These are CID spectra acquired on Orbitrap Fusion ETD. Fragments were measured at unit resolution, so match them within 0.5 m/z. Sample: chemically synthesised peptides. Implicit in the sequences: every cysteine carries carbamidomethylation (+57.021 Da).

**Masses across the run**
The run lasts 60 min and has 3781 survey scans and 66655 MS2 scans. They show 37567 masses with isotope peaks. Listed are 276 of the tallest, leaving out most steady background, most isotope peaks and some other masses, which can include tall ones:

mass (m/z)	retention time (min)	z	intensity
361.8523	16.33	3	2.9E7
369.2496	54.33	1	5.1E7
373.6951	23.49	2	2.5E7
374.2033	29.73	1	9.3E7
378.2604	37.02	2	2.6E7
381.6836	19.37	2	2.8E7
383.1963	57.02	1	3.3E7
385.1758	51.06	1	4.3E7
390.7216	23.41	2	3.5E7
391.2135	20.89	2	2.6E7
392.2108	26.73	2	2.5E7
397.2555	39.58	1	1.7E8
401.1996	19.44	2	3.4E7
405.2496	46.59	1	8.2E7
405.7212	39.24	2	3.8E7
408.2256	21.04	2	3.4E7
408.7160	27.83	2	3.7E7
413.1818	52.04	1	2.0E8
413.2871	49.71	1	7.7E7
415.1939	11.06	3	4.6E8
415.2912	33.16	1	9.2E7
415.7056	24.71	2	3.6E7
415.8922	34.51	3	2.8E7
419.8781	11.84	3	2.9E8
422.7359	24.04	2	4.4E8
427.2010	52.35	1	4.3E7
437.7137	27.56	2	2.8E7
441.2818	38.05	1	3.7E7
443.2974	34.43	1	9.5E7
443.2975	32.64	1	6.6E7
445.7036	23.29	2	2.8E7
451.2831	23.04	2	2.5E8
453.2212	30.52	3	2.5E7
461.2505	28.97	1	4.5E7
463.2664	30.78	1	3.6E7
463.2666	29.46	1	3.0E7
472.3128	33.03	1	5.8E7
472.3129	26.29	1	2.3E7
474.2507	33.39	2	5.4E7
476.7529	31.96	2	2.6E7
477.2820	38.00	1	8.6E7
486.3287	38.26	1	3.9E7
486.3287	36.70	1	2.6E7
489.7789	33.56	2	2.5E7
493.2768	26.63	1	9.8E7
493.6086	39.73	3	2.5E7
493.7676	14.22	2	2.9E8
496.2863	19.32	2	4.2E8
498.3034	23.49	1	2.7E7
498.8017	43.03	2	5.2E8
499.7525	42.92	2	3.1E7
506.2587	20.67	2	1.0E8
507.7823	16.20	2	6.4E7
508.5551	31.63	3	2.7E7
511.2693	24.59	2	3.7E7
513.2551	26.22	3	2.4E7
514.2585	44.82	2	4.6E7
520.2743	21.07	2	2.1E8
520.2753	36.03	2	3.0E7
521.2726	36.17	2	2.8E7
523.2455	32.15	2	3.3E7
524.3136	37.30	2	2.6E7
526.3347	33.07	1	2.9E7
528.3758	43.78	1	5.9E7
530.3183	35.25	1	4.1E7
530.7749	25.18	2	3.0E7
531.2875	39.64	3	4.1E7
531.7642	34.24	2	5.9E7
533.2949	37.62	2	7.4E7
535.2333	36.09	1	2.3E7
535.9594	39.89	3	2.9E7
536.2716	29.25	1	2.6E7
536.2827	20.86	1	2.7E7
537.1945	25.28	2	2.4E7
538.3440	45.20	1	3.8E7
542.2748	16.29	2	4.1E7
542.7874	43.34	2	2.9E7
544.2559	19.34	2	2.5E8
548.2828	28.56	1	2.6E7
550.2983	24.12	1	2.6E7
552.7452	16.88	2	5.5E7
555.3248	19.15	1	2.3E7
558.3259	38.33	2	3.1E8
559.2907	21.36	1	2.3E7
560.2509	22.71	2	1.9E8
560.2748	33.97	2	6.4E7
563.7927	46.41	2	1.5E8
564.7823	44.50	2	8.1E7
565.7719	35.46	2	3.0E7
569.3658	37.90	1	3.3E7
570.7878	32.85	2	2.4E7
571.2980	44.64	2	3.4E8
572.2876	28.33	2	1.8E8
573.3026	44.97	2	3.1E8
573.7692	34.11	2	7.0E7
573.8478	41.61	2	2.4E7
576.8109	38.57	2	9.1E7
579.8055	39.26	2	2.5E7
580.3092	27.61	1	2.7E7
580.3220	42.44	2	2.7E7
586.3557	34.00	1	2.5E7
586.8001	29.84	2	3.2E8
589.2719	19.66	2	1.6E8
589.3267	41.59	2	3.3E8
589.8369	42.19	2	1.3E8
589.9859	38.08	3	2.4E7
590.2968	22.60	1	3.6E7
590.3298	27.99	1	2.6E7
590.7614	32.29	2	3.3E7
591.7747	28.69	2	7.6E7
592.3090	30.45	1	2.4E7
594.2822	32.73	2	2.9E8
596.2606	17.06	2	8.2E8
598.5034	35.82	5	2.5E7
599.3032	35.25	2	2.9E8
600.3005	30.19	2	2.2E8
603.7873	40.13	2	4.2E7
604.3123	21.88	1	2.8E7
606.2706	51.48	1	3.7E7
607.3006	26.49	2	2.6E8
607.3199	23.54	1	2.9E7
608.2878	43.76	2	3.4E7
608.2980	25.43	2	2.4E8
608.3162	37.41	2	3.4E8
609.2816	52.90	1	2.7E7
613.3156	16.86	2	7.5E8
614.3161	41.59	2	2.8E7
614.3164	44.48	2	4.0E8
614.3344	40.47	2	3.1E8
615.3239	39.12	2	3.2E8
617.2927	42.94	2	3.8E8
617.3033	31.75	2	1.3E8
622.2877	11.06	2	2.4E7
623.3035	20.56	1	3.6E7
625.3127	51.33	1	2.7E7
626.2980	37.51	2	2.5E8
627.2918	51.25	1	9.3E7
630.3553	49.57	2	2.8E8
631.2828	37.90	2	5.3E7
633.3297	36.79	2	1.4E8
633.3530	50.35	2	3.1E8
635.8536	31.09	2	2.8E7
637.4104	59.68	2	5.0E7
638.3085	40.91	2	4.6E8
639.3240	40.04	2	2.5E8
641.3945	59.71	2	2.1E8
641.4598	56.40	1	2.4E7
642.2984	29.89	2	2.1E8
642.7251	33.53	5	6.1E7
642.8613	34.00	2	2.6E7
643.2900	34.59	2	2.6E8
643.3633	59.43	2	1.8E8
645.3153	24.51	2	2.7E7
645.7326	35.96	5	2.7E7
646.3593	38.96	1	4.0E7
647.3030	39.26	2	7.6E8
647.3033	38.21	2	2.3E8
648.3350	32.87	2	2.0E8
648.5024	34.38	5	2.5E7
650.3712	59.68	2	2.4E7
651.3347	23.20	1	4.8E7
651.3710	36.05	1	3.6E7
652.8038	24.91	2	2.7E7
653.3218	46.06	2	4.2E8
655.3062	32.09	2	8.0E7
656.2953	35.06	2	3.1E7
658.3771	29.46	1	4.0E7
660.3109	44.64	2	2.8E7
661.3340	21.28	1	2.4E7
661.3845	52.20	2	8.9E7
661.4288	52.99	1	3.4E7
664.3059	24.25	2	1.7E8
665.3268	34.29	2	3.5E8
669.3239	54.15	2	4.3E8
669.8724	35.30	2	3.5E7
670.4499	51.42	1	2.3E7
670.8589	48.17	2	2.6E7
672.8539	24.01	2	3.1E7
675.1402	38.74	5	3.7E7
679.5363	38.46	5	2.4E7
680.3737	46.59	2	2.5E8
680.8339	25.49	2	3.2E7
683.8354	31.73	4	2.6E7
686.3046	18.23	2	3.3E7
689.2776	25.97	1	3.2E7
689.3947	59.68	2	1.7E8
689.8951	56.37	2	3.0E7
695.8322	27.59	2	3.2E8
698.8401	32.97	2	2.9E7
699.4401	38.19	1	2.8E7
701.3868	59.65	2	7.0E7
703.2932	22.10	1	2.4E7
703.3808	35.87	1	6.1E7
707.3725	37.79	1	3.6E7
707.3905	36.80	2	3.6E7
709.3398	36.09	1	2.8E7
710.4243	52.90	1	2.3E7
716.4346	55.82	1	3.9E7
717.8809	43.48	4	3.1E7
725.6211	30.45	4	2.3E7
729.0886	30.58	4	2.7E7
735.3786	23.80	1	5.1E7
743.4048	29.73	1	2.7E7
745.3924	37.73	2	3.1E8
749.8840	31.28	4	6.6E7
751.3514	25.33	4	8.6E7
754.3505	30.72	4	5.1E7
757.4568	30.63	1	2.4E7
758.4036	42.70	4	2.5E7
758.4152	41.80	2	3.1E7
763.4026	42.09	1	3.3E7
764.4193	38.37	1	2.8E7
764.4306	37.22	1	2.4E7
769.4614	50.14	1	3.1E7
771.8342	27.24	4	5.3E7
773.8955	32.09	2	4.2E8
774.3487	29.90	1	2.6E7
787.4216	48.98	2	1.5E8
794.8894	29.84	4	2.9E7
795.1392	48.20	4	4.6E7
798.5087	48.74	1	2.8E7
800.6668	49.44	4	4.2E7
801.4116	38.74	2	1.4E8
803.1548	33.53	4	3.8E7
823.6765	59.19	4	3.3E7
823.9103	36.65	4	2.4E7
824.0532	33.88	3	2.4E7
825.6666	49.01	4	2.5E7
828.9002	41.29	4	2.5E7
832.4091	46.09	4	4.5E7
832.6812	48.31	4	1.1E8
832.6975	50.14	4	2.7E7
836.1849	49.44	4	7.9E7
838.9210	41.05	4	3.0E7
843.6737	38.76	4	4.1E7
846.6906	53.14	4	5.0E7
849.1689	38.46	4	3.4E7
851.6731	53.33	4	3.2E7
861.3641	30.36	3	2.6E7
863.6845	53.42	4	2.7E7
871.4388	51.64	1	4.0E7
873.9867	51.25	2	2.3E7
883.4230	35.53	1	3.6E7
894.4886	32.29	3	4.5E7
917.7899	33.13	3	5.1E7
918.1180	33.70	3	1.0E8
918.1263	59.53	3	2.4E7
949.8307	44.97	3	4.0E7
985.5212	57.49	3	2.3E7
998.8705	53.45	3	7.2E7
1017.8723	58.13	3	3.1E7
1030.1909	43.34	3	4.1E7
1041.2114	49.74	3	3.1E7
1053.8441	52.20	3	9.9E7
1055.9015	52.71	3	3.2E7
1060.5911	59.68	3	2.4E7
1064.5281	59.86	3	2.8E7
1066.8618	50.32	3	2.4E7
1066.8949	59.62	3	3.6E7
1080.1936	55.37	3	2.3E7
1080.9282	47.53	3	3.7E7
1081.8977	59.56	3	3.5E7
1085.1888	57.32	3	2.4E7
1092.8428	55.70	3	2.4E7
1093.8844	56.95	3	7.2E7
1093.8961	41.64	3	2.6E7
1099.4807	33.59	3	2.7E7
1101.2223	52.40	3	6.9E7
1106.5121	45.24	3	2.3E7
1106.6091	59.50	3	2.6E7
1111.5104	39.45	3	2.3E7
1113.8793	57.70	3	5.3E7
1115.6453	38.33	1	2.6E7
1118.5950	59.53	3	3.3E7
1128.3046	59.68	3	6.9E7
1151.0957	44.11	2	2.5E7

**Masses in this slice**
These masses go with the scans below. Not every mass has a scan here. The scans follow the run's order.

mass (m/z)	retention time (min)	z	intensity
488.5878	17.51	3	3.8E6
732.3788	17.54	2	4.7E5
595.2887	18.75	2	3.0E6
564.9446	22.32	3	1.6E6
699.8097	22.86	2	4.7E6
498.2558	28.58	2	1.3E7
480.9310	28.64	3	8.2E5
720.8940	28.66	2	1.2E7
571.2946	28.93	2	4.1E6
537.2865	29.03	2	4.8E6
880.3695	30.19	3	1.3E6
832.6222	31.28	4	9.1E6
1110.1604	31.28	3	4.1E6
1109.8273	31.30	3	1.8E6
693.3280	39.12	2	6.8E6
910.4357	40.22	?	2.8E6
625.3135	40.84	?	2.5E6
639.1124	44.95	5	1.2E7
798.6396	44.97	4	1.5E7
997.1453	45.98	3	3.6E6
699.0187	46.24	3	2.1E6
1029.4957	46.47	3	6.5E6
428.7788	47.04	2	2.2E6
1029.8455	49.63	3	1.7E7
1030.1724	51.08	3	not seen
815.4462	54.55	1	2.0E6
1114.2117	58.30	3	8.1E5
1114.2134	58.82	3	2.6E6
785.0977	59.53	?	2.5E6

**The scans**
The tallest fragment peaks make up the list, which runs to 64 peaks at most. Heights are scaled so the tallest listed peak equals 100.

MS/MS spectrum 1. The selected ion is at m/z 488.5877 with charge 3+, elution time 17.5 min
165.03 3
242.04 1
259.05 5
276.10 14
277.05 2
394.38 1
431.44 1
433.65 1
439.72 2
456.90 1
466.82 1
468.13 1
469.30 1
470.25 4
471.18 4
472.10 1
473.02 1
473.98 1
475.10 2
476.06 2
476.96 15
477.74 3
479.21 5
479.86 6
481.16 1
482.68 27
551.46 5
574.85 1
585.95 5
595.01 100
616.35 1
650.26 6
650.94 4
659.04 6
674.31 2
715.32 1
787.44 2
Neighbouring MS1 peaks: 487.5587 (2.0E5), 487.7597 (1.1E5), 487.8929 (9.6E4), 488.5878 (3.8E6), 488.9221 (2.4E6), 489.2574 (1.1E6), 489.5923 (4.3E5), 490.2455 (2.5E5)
Assignment: FQSEGKIGNQVEK (near certain)
Annotation: 276.10 [y2+ or b2+], 482.68 [precursor-H2O+++], 551.46 [y10++], 595.01 [y11++ or b11++], 659.04 [y12++], 674.31 [y6+]

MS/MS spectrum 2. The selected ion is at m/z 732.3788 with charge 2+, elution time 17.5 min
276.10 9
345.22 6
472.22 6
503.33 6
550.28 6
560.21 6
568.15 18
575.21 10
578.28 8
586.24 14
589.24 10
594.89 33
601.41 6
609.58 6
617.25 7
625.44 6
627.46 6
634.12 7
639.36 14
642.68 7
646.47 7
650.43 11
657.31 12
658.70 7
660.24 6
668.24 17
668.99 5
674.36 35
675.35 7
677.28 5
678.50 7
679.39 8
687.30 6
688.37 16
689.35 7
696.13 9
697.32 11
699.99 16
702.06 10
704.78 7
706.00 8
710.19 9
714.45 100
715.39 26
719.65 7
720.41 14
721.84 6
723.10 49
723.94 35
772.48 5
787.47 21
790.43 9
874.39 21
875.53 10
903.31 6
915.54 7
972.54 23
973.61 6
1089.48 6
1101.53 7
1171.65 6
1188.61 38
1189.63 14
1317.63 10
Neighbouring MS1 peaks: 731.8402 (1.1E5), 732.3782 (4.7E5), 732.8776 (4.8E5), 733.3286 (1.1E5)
Assignment: FQSEGKIGNQVEK (near certain)
Annotation: 276.10 [b2+ or y2+], 345.22 [b3-H2O+], 503.33 [y4+], 594.89 [y11++ or b11++], 617.25 [y5+], 657.31 [y6-NH3+], 660.24 [b6-NH3+], 674.36 [y6+], 675.35 [y6+ isotope], 677.28 [b6+], 723.10 [precursor-H2O++], 772.48 [b7-H2O+], 787.47 [y7+], 790.43 [b7+], 915.54 [y8+], 972.54 [y9+], 973.61 [y9+ isotope], 1089.48 [b10+], 1101.53 [y10+], 1188.61 [y11+], 1189.63 [y11+ isotope], 1317.63 [b12+]

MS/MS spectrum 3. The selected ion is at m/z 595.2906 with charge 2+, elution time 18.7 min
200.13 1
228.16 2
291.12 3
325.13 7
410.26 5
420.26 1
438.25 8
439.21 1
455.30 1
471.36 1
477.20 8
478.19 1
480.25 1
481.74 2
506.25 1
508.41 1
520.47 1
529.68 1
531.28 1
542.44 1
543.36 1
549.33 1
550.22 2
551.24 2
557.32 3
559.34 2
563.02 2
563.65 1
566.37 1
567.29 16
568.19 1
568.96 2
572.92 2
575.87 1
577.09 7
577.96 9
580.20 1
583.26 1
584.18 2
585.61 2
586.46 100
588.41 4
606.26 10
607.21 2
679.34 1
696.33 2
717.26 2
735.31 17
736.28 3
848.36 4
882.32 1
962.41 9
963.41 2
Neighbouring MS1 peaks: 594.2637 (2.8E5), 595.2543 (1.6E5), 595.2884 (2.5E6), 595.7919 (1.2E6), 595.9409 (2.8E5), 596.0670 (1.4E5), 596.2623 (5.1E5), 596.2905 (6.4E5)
Assignment: QVNLEEGESGK (near certain)
Annotation: 291.12 [y3+], 325.13 [b3-NH3+], 438.25 [b4-NH3+], 439.21 [b4-NH3+ isotope], 477.20 [y5+], 478.19 [y5+ isotope], 481.74 [y9++], 567.29 [b5-NH3+], 568.19 [b5-NH3+ isotope], 586.46 [precursor-H2O++], 606.26 [y6+], 607.21 [y6+ isotope], 696.33 [b6-NH3+], 735.31 [y7+], 736.28 [y7+ isotope], 848.36 [y8+], 962.41 [y9+], 963.41 [y9+ isotope]

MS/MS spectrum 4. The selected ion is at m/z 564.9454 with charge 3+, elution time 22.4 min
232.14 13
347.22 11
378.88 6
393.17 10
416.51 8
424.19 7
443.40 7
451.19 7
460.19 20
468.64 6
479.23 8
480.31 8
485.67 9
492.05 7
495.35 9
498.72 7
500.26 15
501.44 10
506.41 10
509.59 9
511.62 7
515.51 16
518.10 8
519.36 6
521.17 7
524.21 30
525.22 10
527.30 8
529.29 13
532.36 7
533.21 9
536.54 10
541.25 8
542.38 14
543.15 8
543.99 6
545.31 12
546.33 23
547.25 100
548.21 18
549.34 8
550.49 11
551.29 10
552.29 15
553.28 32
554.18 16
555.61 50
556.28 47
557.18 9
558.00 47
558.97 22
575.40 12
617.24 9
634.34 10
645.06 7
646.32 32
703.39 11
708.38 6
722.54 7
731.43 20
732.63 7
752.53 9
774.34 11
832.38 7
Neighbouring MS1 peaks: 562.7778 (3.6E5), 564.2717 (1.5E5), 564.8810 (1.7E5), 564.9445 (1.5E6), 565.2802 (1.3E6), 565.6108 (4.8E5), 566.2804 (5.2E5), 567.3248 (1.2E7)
Assignment: PKYDAQESQVSLDGR (near certain)
Annotation: 232.14 [y2+], 347.22 [y3+], 460.19 [y4+ or b8++], 524.21 [b9++], 529.29 [y5-H2O+], 547.25 [y5+], 548.21 [y5+ isotope], 575.40 [b5+], 617.24 [b11++], 646.32 [y6+], 703.39 [b6+], 731.43 [b13++], 774.34 [y7+], 832.38 [b7+]

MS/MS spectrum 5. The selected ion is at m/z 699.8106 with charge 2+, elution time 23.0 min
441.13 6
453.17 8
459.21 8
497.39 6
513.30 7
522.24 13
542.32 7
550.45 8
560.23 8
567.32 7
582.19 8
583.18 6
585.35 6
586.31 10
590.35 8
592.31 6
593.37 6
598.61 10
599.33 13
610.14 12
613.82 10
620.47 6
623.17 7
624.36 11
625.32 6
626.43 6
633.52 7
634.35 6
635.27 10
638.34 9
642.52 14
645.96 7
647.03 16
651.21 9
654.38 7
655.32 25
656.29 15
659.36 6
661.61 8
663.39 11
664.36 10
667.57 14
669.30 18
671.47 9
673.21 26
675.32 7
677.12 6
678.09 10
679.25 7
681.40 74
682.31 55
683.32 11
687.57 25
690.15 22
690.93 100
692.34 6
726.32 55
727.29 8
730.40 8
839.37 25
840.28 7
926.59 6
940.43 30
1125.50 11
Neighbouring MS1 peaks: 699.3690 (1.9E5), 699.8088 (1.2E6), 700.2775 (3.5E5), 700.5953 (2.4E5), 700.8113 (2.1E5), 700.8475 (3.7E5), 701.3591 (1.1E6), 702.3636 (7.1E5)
Assignment: DSAGQTLGSEYDR (near certain)
Annotation: 441.13 [b5-H2O+], 453.17 [y3+], 459.21 [b5+], 542.32 [b6-H2O+], 560.23 [b6+], 582.19 [y4+], 642.52 [y12++], 655.32 [b7-H2O+], 669.30 [y5+], 673.21 [b7+], 690.93 [precursor-H2O++], 726.32 [y6+], 727.29 [y6+ isotope], 730.40 [b8+], 839.37 [y7+], 840.28 [y7+ isotope], 940.43 [y8+], 1125.50 [y10+]

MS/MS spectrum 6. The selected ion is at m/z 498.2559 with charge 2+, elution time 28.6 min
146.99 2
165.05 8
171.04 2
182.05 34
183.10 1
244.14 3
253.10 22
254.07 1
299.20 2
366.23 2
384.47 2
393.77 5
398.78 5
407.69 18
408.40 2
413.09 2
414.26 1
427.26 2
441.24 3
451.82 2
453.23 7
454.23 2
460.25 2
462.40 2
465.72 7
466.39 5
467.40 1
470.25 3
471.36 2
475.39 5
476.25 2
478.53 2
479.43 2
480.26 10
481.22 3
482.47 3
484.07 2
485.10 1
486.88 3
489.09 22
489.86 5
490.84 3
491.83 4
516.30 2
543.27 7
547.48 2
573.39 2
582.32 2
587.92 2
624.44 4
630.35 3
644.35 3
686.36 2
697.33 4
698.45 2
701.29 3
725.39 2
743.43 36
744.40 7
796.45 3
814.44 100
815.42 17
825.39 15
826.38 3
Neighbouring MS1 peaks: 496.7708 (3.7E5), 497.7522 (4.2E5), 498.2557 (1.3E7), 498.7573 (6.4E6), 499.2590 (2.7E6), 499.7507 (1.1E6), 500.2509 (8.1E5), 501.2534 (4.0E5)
Assignment: GLKDESLAY (near certain)
Annotation: 165.05 [y1-NH3+], 171.04 [b2+], 182.05 [y1+], 253.10 [y2+], 366.23 [y3+], 407.69 [b8++], 453.23 [y4+], 454.23 [y4+ isotope], 489.09 [precursor-H2O++], 543.27 [b5+], 630.35 [b6+], 697.33 [y6+], 698.45 [y6+ isotope], 725.39 [b7-H2O+], 743.43 [b7+], 744.40 [b7+ isotope], 796.45 [b8-H2O+], 814.44 [b8+], 815.42 [b8+ isotope], 825.39 [y7+], 826.38 [y7+ isotope]

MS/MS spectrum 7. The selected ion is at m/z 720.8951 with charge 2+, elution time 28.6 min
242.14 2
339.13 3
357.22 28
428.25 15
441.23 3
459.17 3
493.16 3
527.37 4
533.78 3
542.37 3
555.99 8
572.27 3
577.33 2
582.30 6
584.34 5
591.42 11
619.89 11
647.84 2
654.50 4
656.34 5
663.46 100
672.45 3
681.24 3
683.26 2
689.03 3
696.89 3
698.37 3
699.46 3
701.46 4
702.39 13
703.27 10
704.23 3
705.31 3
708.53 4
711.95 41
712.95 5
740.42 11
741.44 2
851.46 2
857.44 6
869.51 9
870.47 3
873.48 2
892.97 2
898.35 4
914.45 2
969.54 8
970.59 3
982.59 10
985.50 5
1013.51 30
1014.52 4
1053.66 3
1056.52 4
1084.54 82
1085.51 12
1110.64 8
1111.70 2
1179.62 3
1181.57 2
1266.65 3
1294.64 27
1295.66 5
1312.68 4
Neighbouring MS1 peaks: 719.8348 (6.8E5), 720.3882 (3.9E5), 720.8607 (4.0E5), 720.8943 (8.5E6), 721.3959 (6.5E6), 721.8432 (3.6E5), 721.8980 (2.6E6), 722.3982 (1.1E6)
Assignment: DSGAGALERGVAPIK (near certain)
Annotation: 339.13 [y3-H2O+], 357.22 [y3+], 428.25 [y4+], 441.23 [b6-H2O+], 459.17 [b6+], 527.37 [y5+], 555.99 [y11++], 572.27 [b7+], 584.34 [y6+], 591.42 [y12++ or b13++], 619.89 [y13++], 663.46 [y14++], 683.26 [b8-H2O+], 711.95 [precursor-H2O++], 740.42 [y7+], 741.44 [y7+ isotope], 851.46 [y8-H2O+], 857.44 [b9+], 869.51 [y8+], 870.47 [y8+ isotope], 914.45 [b10+], 982.59 [y9+], 985.50 [a11+], 1013.51 [b11+], 1014.52 [b11+ isotope], 1053.66 [y10+], 1056.52 [a12+], 1084.54 [b12+], 1085.51 [b12+ isotope], 1110.64 [y11+], 1111.70 [y11+ isotope], 1181.57 [b13+], 1266.65 [a14+], 1294.64 [b14+], 1295.66 [b14+ isotope]

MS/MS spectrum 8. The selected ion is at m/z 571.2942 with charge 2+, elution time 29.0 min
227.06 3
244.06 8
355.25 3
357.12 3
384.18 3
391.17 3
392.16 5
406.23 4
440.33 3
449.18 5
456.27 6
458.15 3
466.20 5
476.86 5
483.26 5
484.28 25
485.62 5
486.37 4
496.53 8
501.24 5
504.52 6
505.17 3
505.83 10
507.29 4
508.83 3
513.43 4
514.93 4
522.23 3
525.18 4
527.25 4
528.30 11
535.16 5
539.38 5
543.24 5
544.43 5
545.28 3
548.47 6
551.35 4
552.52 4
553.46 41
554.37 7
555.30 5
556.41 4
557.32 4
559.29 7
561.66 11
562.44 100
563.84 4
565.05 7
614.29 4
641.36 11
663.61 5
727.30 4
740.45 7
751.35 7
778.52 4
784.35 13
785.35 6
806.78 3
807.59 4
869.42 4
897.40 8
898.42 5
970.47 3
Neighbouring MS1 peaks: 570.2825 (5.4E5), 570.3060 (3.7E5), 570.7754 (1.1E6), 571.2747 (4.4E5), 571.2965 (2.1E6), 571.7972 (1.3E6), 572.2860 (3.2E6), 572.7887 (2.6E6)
Assignment: GNTEVIHTGTL (near certain)
Annotation: 384.18 [b4-H2O+], 391.17 [y4+], 483.26 [b5-H2O+], 484.28 [b5-NH3+], 501.24 [b5+], 505.83 [b10++], 528.30 [y5+], 562.44 [precursor-H2O++], 614.29 [b6+], 641.36 [y6+], 740.45 [y7+], 751.35 [b7+], 869.42 [y8+], 970.47 [y9+]

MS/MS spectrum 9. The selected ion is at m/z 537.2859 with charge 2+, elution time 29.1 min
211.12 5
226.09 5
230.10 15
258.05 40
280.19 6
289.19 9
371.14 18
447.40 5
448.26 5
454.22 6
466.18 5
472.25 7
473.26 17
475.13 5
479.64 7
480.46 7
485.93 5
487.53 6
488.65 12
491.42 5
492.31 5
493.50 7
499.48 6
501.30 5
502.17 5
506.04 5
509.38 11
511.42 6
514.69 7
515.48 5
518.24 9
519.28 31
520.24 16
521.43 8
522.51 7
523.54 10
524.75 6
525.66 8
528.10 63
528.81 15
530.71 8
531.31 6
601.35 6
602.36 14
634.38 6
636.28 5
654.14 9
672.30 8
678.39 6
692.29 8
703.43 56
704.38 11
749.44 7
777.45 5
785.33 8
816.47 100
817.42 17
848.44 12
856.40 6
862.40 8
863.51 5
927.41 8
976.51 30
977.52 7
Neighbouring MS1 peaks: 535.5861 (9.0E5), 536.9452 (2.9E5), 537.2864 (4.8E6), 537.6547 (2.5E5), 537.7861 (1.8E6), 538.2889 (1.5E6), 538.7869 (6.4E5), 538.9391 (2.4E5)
Assignment: PCLTEAIAAK (near certain)
Annotation: 230.10 [a2+], 258.05 [b2+], 289.19 [y3+], 371.14 [b3+], 454.22 [b4-H2O+], 472.25 [b4+], 473.26 [y5+], 528.10 [precursor-H2O++], 601.35 [b5+], 602.36 [y6+], 672.30 [b6+], 703.43 [y7+], 704.38 [y7+ isotope], 785.33 [b7+], 816.47 [y8+], 817.42 [y8+ isotope], 856.40 [b8+], 927.41 [b9+], 976.51 [y9+], 977.52 [y9+ isotope]

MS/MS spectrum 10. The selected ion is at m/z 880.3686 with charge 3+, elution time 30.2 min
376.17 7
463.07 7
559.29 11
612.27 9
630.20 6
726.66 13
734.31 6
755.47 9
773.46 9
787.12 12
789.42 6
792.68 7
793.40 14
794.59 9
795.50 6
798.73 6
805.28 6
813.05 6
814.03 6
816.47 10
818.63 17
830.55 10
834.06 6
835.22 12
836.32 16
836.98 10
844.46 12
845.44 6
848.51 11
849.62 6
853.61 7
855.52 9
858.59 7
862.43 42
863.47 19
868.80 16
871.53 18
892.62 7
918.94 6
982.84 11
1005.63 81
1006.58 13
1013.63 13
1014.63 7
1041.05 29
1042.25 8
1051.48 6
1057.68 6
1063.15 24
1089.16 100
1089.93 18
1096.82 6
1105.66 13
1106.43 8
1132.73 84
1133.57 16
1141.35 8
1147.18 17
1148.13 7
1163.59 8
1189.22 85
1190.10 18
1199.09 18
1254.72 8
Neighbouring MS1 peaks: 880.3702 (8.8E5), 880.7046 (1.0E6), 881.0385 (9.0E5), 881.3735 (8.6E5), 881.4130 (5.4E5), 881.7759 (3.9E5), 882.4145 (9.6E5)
Assignment: MMLSPDQAADSDHPSSAHSDPESLGG (very likely)
Annotation: 376.17 [b3+], 463.07 [b4+], 559.29 [y6+], 726.66 [y22+++ or b21+++], 755.47 [y23+++], 836.32 [b16++ or b24+++], 836.98 [y25+++], 855.52 [b25+++], 862.43 [b17-H2O++], 871.53 [b17++], 918.94 [y19++], 982.84 [y20++], 1089.16 [y22++], 1132.73 [y23++], 1189.22 [y24++]

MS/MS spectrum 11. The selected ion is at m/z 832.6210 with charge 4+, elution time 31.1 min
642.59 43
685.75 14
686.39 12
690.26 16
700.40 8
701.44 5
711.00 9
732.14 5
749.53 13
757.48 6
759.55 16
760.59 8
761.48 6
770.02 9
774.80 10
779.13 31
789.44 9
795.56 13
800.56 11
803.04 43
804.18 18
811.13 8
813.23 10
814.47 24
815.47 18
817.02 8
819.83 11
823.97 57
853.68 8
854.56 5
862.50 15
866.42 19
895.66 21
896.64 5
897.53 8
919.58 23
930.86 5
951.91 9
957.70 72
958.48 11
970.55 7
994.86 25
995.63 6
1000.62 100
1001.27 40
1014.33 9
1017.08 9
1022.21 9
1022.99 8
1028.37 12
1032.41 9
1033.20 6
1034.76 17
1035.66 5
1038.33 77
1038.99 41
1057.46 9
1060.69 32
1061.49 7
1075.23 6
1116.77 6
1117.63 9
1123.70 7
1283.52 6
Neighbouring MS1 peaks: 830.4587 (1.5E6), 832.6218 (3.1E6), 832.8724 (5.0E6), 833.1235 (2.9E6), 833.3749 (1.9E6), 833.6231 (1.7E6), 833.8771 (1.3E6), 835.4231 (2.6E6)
Assignment: NTLENCVNHPCQANASFSPPNIYNHSDAR (near certain)
Annotation: 642.59 [y11++], 732.14 [b6+], 749.53 [y20+++], 759.55 [y13++], 770.02 [b13++], 803.04 [y14++], 862.50 [y7+ or b15++], 895.66 [y16++], 919.58 [y24+++], 930.86 [y17++], 957.70 [y25+++], 970.55 [b17-H2O++], 1000.62 [y26+++], 1028.37 [b27+++], 1038.33 [y27+++], 1075.23 [y19++], 1123.70 [y20++], 1283.52 [y11+]

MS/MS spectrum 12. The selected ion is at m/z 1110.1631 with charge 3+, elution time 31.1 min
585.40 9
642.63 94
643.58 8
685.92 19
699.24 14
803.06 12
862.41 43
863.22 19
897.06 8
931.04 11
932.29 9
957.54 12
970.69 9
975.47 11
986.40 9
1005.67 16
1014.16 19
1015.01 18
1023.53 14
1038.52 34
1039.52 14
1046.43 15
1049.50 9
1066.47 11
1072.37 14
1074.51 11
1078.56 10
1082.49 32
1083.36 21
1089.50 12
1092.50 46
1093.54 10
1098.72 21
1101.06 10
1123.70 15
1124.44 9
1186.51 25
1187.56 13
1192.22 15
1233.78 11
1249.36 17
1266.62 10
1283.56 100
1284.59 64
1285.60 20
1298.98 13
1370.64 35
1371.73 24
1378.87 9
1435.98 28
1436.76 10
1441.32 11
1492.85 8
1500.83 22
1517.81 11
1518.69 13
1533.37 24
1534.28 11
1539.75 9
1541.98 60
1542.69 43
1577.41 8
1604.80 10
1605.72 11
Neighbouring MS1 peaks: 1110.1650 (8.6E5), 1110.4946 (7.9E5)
Assignment: NTLENCVNHPCQANASFSPPNIYNHSDAR selected as M+1 (toss-up); NTLENCVN(+0.98)HPCQANASFSPPNIYNHSDAR (long shot); NTLENCVNHPCQ(+0.98)ANASFSPPNIYNHSDAR (long shot); NTLEN(+0.98)CVNHPCQANASFSPPNIYNHSDAR (long shot)
Annotation, taking the likeliest candidate: 585.40 [y5+], 642.63 [y11++], 685.92 [y12++], 699.24 [y6+], 803.06 [y14++], 862.41 [y7+], 863.22 [y7+ isotope], 897.06 [b16-H2O++], 931.04 [y17++], 957.54 [y25+++ or y8-H2O+], 975.47 [y8+], 1014.16 [b18-H2O++], 1038.52 [y27+++], 1082.49 [b9+], 1083.36 [b9+ isotope], 1089.50 [y9+], 1123.70 [y20++], 1186.51 [y10+], 1187.56 [y10+ isotope], 1192.22 [y21++], 1233.78 [b22++], 1249.36 [y22++], 1266.62 [y11-NH3+], 1283.56 [y11+], 1284.59 [y11+ isotope], 1370.64 [y12+], 1371.73 [y12+ isotope], 1378.87 [y24++], 1517.81 [y13+], 1518.69 [y13+ isotope], 1541.98 [b27++], 1577.41 [b28++], 1604.80 [y14+], 1605.72 [y14+ isotope]

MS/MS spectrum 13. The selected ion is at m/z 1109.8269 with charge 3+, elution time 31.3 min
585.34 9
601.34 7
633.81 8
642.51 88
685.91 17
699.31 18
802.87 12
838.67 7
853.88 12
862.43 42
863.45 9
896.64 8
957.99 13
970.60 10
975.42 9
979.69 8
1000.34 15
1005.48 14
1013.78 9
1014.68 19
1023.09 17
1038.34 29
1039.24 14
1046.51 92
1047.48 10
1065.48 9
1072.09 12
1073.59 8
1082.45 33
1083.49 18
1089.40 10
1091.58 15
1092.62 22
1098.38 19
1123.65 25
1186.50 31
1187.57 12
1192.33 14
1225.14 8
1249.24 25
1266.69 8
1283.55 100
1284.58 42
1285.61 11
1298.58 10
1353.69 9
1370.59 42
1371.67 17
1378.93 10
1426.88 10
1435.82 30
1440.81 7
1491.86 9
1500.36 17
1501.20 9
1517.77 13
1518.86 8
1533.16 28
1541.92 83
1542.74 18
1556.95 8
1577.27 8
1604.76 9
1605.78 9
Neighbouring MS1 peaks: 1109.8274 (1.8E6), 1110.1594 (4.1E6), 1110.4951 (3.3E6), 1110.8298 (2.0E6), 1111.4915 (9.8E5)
The same neutral mass as scan 11, at another charge and at about the same time. The peaks in common include that scan's y11+, y11++, y14++, y20++ and y27+++.
Assignment: NTLENCVNHPCQANASFSPPNIYNHSDAR (near certain)
Annotation: 585.34 [y5+], 642.51 [y11++], 685.91 [y12++], 699.31 [y6+], 802.87 [y14++], 838.67 [y15++], 862.43 [y7+ or b15++], 970.60 [b17-H2O++], 975.42 [y8+], 979.69 [b17++], 1023.09 [b18++], 1038.34 [y27+++], 1082.45 [b9+], 1083.49 [b9+ isotope], 1089.40 [y9+], 1123.65 [y20++], 1186.50 [y10+], 1187.57 [y10+ isotope], 1192.33 [y21++], 1249.24 [y22++], 1283.55 [y11+], 1284.58 [y11+ isotope], 1298.58 [y23++], 1370.59 [y12+], 1371.67 [y12+ isotope], 1435.82 [y25++], 1440.81 [b25++], 1500.36 [y26++], 1517.77 [y13+], 1518.86 [y13+ isotope], 1541.92 [b27++], 1556.95 [y27++], 1577.27 [b28++], 1604.76 [y14+], 1605.78 [y14+ isotope]

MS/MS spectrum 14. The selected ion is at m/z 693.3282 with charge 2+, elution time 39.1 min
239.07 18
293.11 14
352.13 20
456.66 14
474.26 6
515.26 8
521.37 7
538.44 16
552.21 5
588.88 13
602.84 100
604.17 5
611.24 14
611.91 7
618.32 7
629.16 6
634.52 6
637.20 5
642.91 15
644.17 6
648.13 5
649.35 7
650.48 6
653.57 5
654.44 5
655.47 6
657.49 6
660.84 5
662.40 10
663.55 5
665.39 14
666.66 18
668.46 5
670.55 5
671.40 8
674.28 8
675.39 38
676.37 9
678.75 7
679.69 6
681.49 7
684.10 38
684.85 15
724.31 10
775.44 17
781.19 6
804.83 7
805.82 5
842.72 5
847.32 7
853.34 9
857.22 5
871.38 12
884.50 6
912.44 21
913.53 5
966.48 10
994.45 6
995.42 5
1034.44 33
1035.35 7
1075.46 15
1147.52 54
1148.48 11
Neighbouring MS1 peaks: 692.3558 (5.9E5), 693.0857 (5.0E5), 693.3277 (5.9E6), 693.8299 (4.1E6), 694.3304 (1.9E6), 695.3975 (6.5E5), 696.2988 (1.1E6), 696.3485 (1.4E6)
Assignment: THLYFLHYEY (near certain)
Annotation: 239.07 [b2+], 293.11 [y2-H2O+], 352.13 [b3+], 474.26 [y3+], 515.26 [b4+], 538.44 [b8++], 602.84 [b9++], 611.24 [y4+], 642.91 [y9++], 662.40 [b5+], 663.55 [b5+ isotope], 684.10 [precursor-H2O++], 724.31 [y5+], 775.44 [b6+], 853.34 [y6-H2O+], 871.38 [y6+], 884.50 [a7+], 912.44 [b7+], 913.53 [b7+ isotope], 1034.44 [y7+], 1035.35 [y7+ isotope], 1075.46 [b8+], 1147.52 [y8+], 1148.48 [y8+ isotope]

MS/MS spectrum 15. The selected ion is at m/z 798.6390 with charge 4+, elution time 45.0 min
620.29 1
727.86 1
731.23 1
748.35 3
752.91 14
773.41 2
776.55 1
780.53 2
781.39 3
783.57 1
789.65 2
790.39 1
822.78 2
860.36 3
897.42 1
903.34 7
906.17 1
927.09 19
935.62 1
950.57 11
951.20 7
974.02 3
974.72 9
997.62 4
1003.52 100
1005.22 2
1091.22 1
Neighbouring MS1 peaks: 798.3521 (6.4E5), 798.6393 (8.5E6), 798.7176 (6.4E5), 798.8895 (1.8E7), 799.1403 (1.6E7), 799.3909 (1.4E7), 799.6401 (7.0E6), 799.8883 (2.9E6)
Assignment: AISAAAEIFHGNAQNDAHEFLAHCLDQLK (near certain)
Annotation: 748.35 [b15++], 773.41 [y20+++], 860.36 [y22+++], 903.34 [y23+++], 927.09 [y24+++], 950.57 [y25+++], 974.72 [b19++], 1003.52 [y27+++]

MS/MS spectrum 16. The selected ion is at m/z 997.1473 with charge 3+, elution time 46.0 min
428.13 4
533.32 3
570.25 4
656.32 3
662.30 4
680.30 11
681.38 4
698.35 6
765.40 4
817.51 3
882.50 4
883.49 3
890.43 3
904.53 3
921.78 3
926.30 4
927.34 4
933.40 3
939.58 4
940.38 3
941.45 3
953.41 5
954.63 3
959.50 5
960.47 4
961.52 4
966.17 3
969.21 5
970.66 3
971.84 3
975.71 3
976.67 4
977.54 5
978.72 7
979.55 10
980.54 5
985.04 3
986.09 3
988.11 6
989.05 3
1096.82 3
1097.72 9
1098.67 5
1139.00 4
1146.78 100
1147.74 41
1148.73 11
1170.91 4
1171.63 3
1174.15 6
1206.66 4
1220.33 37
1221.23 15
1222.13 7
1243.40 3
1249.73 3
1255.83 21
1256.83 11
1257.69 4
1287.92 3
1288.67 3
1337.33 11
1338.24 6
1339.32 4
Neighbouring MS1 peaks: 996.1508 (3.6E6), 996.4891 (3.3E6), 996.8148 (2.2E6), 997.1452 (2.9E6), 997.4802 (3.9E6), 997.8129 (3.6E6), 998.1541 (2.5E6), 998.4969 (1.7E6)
Assignment: GTSAYAFPSLGPVALAEHTCPCGEVLER (very likely)
Annotation: 680.30 [b7-H2O+], 681.38 [b7-H2O+ isotope], 698.35 [b7+], 882.50 [b9+], 941.45 [y8-H2O+], 959.50 [y8+], 977.54 [b10-H2O+], 1097.72 [y20++], 1146.78 [y21++], 1220.33 [y22++ or y10+], 1255.83 [y23++], 1337.33 [y24++]

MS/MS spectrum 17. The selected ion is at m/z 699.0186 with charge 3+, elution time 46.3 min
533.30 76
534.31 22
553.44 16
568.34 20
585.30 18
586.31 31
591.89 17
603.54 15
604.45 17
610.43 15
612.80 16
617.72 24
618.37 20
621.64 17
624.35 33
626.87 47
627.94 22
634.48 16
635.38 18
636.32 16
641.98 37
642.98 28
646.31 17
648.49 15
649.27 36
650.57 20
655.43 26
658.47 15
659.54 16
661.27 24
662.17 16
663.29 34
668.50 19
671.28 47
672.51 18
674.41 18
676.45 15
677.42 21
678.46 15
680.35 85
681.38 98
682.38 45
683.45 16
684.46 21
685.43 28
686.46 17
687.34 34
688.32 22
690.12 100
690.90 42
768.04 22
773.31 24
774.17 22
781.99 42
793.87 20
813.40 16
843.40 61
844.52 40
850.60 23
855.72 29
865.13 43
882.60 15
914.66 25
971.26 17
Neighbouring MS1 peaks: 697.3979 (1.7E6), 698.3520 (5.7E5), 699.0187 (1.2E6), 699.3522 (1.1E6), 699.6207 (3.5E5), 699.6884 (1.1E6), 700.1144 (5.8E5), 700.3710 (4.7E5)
Assignment: GPLVNIHTGDTFYFPNFR (near certain)
Annotation: 533.30 [y4+], 534.31 [y4+ isotope], 553.44 [b11++], 626.87 [b12++], 680.35 [y5+], 781.99 [b14++], 843.40 [y6+], 844.52 [y6+ isotope], 865.13 [y14++], 914.66 [y15++], 971.26 [y16++]

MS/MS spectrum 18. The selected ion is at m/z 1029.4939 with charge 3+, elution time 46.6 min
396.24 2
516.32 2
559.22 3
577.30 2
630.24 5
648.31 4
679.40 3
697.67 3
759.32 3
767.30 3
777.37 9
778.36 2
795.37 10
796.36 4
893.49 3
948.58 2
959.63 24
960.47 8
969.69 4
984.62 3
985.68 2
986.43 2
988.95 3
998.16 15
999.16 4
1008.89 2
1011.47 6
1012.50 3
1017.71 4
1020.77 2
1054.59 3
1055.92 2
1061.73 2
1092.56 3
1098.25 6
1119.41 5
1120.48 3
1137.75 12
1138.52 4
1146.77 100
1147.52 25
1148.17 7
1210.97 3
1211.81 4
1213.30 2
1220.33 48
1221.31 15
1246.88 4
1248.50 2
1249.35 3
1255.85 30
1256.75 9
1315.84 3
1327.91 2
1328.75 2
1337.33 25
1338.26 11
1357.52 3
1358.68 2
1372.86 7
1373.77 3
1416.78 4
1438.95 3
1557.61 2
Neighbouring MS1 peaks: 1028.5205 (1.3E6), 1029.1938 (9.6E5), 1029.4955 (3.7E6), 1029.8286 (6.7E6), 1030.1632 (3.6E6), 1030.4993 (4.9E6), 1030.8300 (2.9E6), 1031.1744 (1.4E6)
Against scan 16, this peptide measures about 97.04 Da heavier. Recurring here: scan 16's y8+, y21++, y23++ and y24++. Moved by the same mass: that scan's b7+ to 795.37 (b8+ here).
Assignment: PGTSAYAFPSLGPVALAEHTCPCGEVLER (near certain)
Annotation: 516.32 [y4+], 559.22 [b6-H2O+], 577.30 [b6+], 630.24 [b7-H2O+], 648.31 [b7+], 679.40 [y11++], 777.37 [b8-H2O+], 778.36 [b8-H2O+ isotope], 795.37 [b8+], 796.36 [b8+ isotope], 959.63 [y8+], 960.47 [y8+ isotope], 969.69 [y17++], 984.62 [b20++], 998.16 [y18++], 1054.59 [y19++], 1092.56 [b11+], 1098.25 [y20++], 1119.41 [y9+], 1120.48 [y9+ isotope], 1137.75 [y21-H2O++], 1146.77 [y21++], 1220.33 [y22++ or y10+], 1255.85 [y23++], 1337.33 [y24++], 1357.52 [y11+], 1358.68 [y11+ isotope], 1372.86 [y25++], 1416.78 [b15+], 1557.61 [y13+]

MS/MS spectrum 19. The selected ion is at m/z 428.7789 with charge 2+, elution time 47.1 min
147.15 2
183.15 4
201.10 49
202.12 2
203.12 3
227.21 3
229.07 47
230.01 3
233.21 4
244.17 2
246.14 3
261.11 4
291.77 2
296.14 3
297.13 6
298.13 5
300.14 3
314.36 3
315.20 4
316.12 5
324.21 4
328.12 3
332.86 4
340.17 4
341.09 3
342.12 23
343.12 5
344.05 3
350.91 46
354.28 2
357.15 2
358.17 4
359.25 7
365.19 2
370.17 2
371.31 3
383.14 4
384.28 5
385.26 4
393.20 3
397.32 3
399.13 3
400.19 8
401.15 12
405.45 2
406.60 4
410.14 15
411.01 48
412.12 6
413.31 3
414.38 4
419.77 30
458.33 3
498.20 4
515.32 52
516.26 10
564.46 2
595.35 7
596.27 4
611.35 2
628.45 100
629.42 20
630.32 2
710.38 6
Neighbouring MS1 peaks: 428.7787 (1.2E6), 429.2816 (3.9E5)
Assignment: DLLGVLVK (near certain)
Annotation: 147.15 [y1+], 201.10 [a2+], 229.07 [b2+], 246.14 [y2+], 324.21 [b3-H2O+], 342.12 [b3+], 359.25 [y3+], 399.13 [b4+], 419.77 [precursor-H2O++], 458.33 [y4+], 515.32 [y5+], 516.26 [y5+ isotope], 628.45 [y6+], 629.42 [y6+ isotope], 710.38 [b7+]

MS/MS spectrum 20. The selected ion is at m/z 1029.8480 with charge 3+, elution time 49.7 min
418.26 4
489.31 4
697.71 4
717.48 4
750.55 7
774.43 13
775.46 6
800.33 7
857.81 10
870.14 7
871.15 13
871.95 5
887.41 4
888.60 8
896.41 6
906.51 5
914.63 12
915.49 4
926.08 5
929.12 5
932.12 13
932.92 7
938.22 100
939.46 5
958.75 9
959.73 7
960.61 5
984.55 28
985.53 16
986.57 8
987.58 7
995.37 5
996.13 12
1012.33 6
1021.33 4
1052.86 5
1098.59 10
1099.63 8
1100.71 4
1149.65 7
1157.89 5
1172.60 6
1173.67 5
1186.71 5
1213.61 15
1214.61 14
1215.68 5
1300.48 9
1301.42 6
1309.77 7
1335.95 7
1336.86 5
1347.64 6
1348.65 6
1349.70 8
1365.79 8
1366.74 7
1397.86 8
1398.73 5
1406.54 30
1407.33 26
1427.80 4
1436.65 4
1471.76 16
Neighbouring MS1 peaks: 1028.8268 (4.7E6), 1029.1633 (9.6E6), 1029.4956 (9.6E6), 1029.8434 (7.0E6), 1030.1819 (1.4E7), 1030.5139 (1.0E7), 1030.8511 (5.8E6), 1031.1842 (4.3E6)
Assignment: YIPLYTGHVQSTNADDVDNPLGDIASLAK (near certain)
Annotation: 418.26 [y4+], 489.31 [y5+], 717.48 [y7+], 774.43 [y8+], 775.46 [y8+ isotope], 887.41 [y9+], 888.60 [b16++], 914.63 [y18++], 932.12 [y27-H2O+++ or y27-NH3+++], 938.22 [b17++], 958.75 [y19++], 984.55 [y10+], 985.53 [y10+ isotope], 995.37 [b18++], 1098.59 [y11+], 1099.63 [y11+ isotope], 1172.60 [b10+], 1173.67 [b10+ isotope], 1213.61 [y12+], 1214.61 [y12+ isotope], 1300.48 [b24++], 1406.54 [y27++], 1427.80 [y14+]

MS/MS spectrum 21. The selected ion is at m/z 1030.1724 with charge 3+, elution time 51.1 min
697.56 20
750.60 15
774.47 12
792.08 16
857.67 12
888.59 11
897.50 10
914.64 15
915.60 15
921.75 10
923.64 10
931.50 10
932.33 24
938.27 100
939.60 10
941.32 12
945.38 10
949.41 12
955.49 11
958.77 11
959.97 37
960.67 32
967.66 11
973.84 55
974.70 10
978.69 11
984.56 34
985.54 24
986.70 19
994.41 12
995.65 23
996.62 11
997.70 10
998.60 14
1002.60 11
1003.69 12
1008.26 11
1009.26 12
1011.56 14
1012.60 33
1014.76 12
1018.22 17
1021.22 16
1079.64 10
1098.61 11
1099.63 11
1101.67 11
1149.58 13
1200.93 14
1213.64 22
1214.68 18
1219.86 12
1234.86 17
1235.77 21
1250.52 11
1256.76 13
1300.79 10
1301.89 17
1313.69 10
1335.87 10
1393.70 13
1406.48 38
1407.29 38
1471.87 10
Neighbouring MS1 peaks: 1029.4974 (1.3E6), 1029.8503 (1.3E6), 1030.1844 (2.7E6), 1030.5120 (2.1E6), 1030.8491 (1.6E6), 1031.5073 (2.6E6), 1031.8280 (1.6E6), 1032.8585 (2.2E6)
Against scan 20, the neutral mass is about 0.97 Da heavier. The peaks in common include scan 20's b16++, b18++, b24++, y8+, y10+ and y27++.
Assignment: YIPLYTGHVQSTNADDVDN(+0.98)PLGDIASLAK (toss-up); YIPLYTGHVQSTN(+0.98)ADDVDNPLGDIASLAK (long shot); YIPLYTGHVQ(+0.98)STNADDVDNPLGDIASLAK (long shot)
The fragments leave the site open.
Annotation, taking the likeliest candidate: 774.47 [y8+], 888.59 [b16++], 938.27 [b17++ or y27+++], 945.38 [b8+], 984.56 [y10+], 985.54 [y10+ isotope], 995.65 [b18++], 1099.63 [y11+], 1101.67 [b20++], 1300.79 [b24++], 1301.89 [y25++], 1313.69 [y13+], 1406.48 [y27++], 1471.87 [b28++]

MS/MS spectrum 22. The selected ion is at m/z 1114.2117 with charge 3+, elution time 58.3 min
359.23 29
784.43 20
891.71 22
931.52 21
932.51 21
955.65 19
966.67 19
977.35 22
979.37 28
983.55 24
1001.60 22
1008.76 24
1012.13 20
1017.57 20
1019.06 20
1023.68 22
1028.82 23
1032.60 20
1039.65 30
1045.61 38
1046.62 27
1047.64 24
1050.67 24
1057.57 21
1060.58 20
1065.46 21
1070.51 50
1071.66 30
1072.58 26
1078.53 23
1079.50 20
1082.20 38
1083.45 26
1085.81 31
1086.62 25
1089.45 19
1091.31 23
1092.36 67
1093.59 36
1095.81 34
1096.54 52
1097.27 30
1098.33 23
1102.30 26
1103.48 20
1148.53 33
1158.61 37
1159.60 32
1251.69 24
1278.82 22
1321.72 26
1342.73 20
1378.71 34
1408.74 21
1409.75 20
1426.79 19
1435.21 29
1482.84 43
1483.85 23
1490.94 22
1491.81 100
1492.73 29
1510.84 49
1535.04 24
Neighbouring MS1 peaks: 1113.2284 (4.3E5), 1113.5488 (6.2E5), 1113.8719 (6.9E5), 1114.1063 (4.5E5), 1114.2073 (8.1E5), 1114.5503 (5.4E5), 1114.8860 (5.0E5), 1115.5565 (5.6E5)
Assignment: SEECSQ(+0.98)KPVLFGEDPLDSYLNFQALISPR (likely); SEECSQKPVLFGEDPLDSYLNFQALISPR selected as M+1 (long shot)
The extra dalton could be deamidation or an isotope peak.
Annotation, taking the likeliest candidate: 359.23 [y3+], 784.43 [y7+], 931.52 [y8+], 1001.60 [b18-H2O++], 1045.61 [y9+], 1046.62 [y9+ isotope], 1092.36 [b19++], 1148.53 [b20++ or y20++], 1158.61 [y10+], 1321.72 [y11+], 1378.71 [b24++], 1408.74 [y12+], 1409.75 [y12+ isotope], 1435.21 [b25++], 1482.84 [b26-H2O++], 1491.81 [b26++]

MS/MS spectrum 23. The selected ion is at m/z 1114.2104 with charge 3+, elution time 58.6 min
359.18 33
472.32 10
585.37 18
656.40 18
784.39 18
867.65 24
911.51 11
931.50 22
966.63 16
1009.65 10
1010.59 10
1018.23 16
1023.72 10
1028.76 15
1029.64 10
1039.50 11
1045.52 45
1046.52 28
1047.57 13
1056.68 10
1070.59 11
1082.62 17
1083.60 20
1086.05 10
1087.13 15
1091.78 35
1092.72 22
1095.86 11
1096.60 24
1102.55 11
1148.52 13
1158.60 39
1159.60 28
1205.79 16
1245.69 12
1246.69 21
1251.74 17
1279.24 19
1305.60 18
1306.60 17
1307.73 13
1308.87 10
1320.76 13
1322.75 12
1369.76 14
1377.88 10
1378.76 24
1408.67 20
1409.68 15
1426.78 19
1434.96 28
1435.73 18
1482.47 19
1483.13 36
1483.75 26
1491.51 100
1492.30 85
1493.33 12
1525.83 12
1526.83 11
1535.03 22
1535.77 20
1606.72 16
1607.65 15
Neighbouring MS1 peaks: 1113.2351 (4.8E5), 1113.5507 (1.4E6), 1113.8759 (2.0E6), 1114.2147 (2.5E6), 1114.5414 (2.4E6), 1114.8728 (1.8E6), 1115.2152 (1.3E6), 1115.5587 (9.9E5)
Assignment: SEECSQKPVLFGEDPLDSYLN(+0.98)FQALISPR (very likely); SEECSQ(+0.98)KPVLFGEDPLDSYLNFQALISPR (long shot)
The fragments leave the site open.
Annotation, taking the likeliest candidate: 359.18 [y3+], 472.32 [y4+], 585.37 [y5+], 656.40 [y6+], 784.39 [y7+], 931.50 [y8+], 966.63 [b17++], 1009.65 [y18-H2O++ or b18++], 1045.52 [b9+], 1046.52 [y9+], 1047.57 [y9+ isotope], 1082.62 [b19-H2O++], 1091.78 [b19++ or y19++], 1148.52 [y20++ or b20++], 1158.60 [b10+], 1159.60 [y10+], 1205.79 [b21++], 1246.69 [y22++], 1279.24 [b22++], 1305.60 [b11+], 1306.60 [b11+ isotope], 1322.75 [y11+], 1369.76 [b24-H2O++], 1378.76 [b24++], 1409.68 [y12+], 1483.13 [b26-H2O++ or b26-NH3++], 1491.51 [b26++ or b13+], 1606.72 [b14+], 1607.65 [b14+ isotope]

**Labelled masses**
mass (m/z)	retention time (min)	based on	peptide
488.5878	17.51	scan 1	FQSEGKIGNQVEK
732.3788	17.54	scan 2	FQSEGKIGNQVEK
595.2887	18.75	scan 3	QVNLEEGESGK
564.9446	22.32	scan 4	PKYDAQESQVSLDGR
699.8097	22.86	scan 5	DSAGQTLGSEYDR
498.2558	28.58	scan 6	GLKDESLAY
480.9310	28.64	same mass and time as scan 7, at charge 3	DSGAGALERGVAPIK
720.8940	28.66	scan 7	DSGAGALERGVAPIK
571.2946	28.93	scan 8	GNTEVIHTGTL
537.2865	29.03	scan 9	PCLTEAIAAK
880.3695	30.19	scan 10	MMLSPDQAADSDHPSSAHSDPESLGG
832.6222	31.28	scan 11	NTLENCVNHPCQANASFSPPNIYNHSDAR
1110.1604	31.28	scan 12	NTLENCVNHPCQANASFSPPNIYNHSDAR selected as M+1 (modification uncertain)
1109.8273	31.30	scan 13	NTLENCVNHPCQANASFSPPNIYNHSDAR
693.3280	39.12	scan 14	THLYFLHYEY
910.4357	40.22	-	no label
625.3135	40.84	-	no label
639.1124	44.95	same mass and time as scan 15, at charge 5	AISAAAEIFHGNAQNDAHEFLAHCLDQLK
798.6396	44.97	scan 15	AISAAAEIFHGNAQNDAHEFLAHCLDQLK
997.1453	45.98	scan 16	GTSAYAFPSLGPVALAEHTCPCGEVLER
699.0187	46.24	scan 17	GPLVNIHTGDTFYFPNFR
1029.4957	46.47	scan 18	PGTSAYAFPSLGPVALAEHTCPCGEVLER
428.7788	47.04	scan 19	DLLGVLVK
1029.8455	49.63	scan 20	YIPLYTGHVQSTNADDVDNPLGDIASLAK
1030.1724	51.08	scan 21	YIPLYTGHVQSTNADDVDN(+0.98)PLGDIASLAK (site uncertain)
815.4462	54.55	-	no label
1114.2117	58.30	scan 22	SEECSQ(+0.98)KPVLFGEDPLDSYLNFQALISPR (uncertain)
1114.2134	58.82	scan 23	SEECSQKPVLFGEDPLDSYLN(+0.98)FQALISPR (site uncertain)
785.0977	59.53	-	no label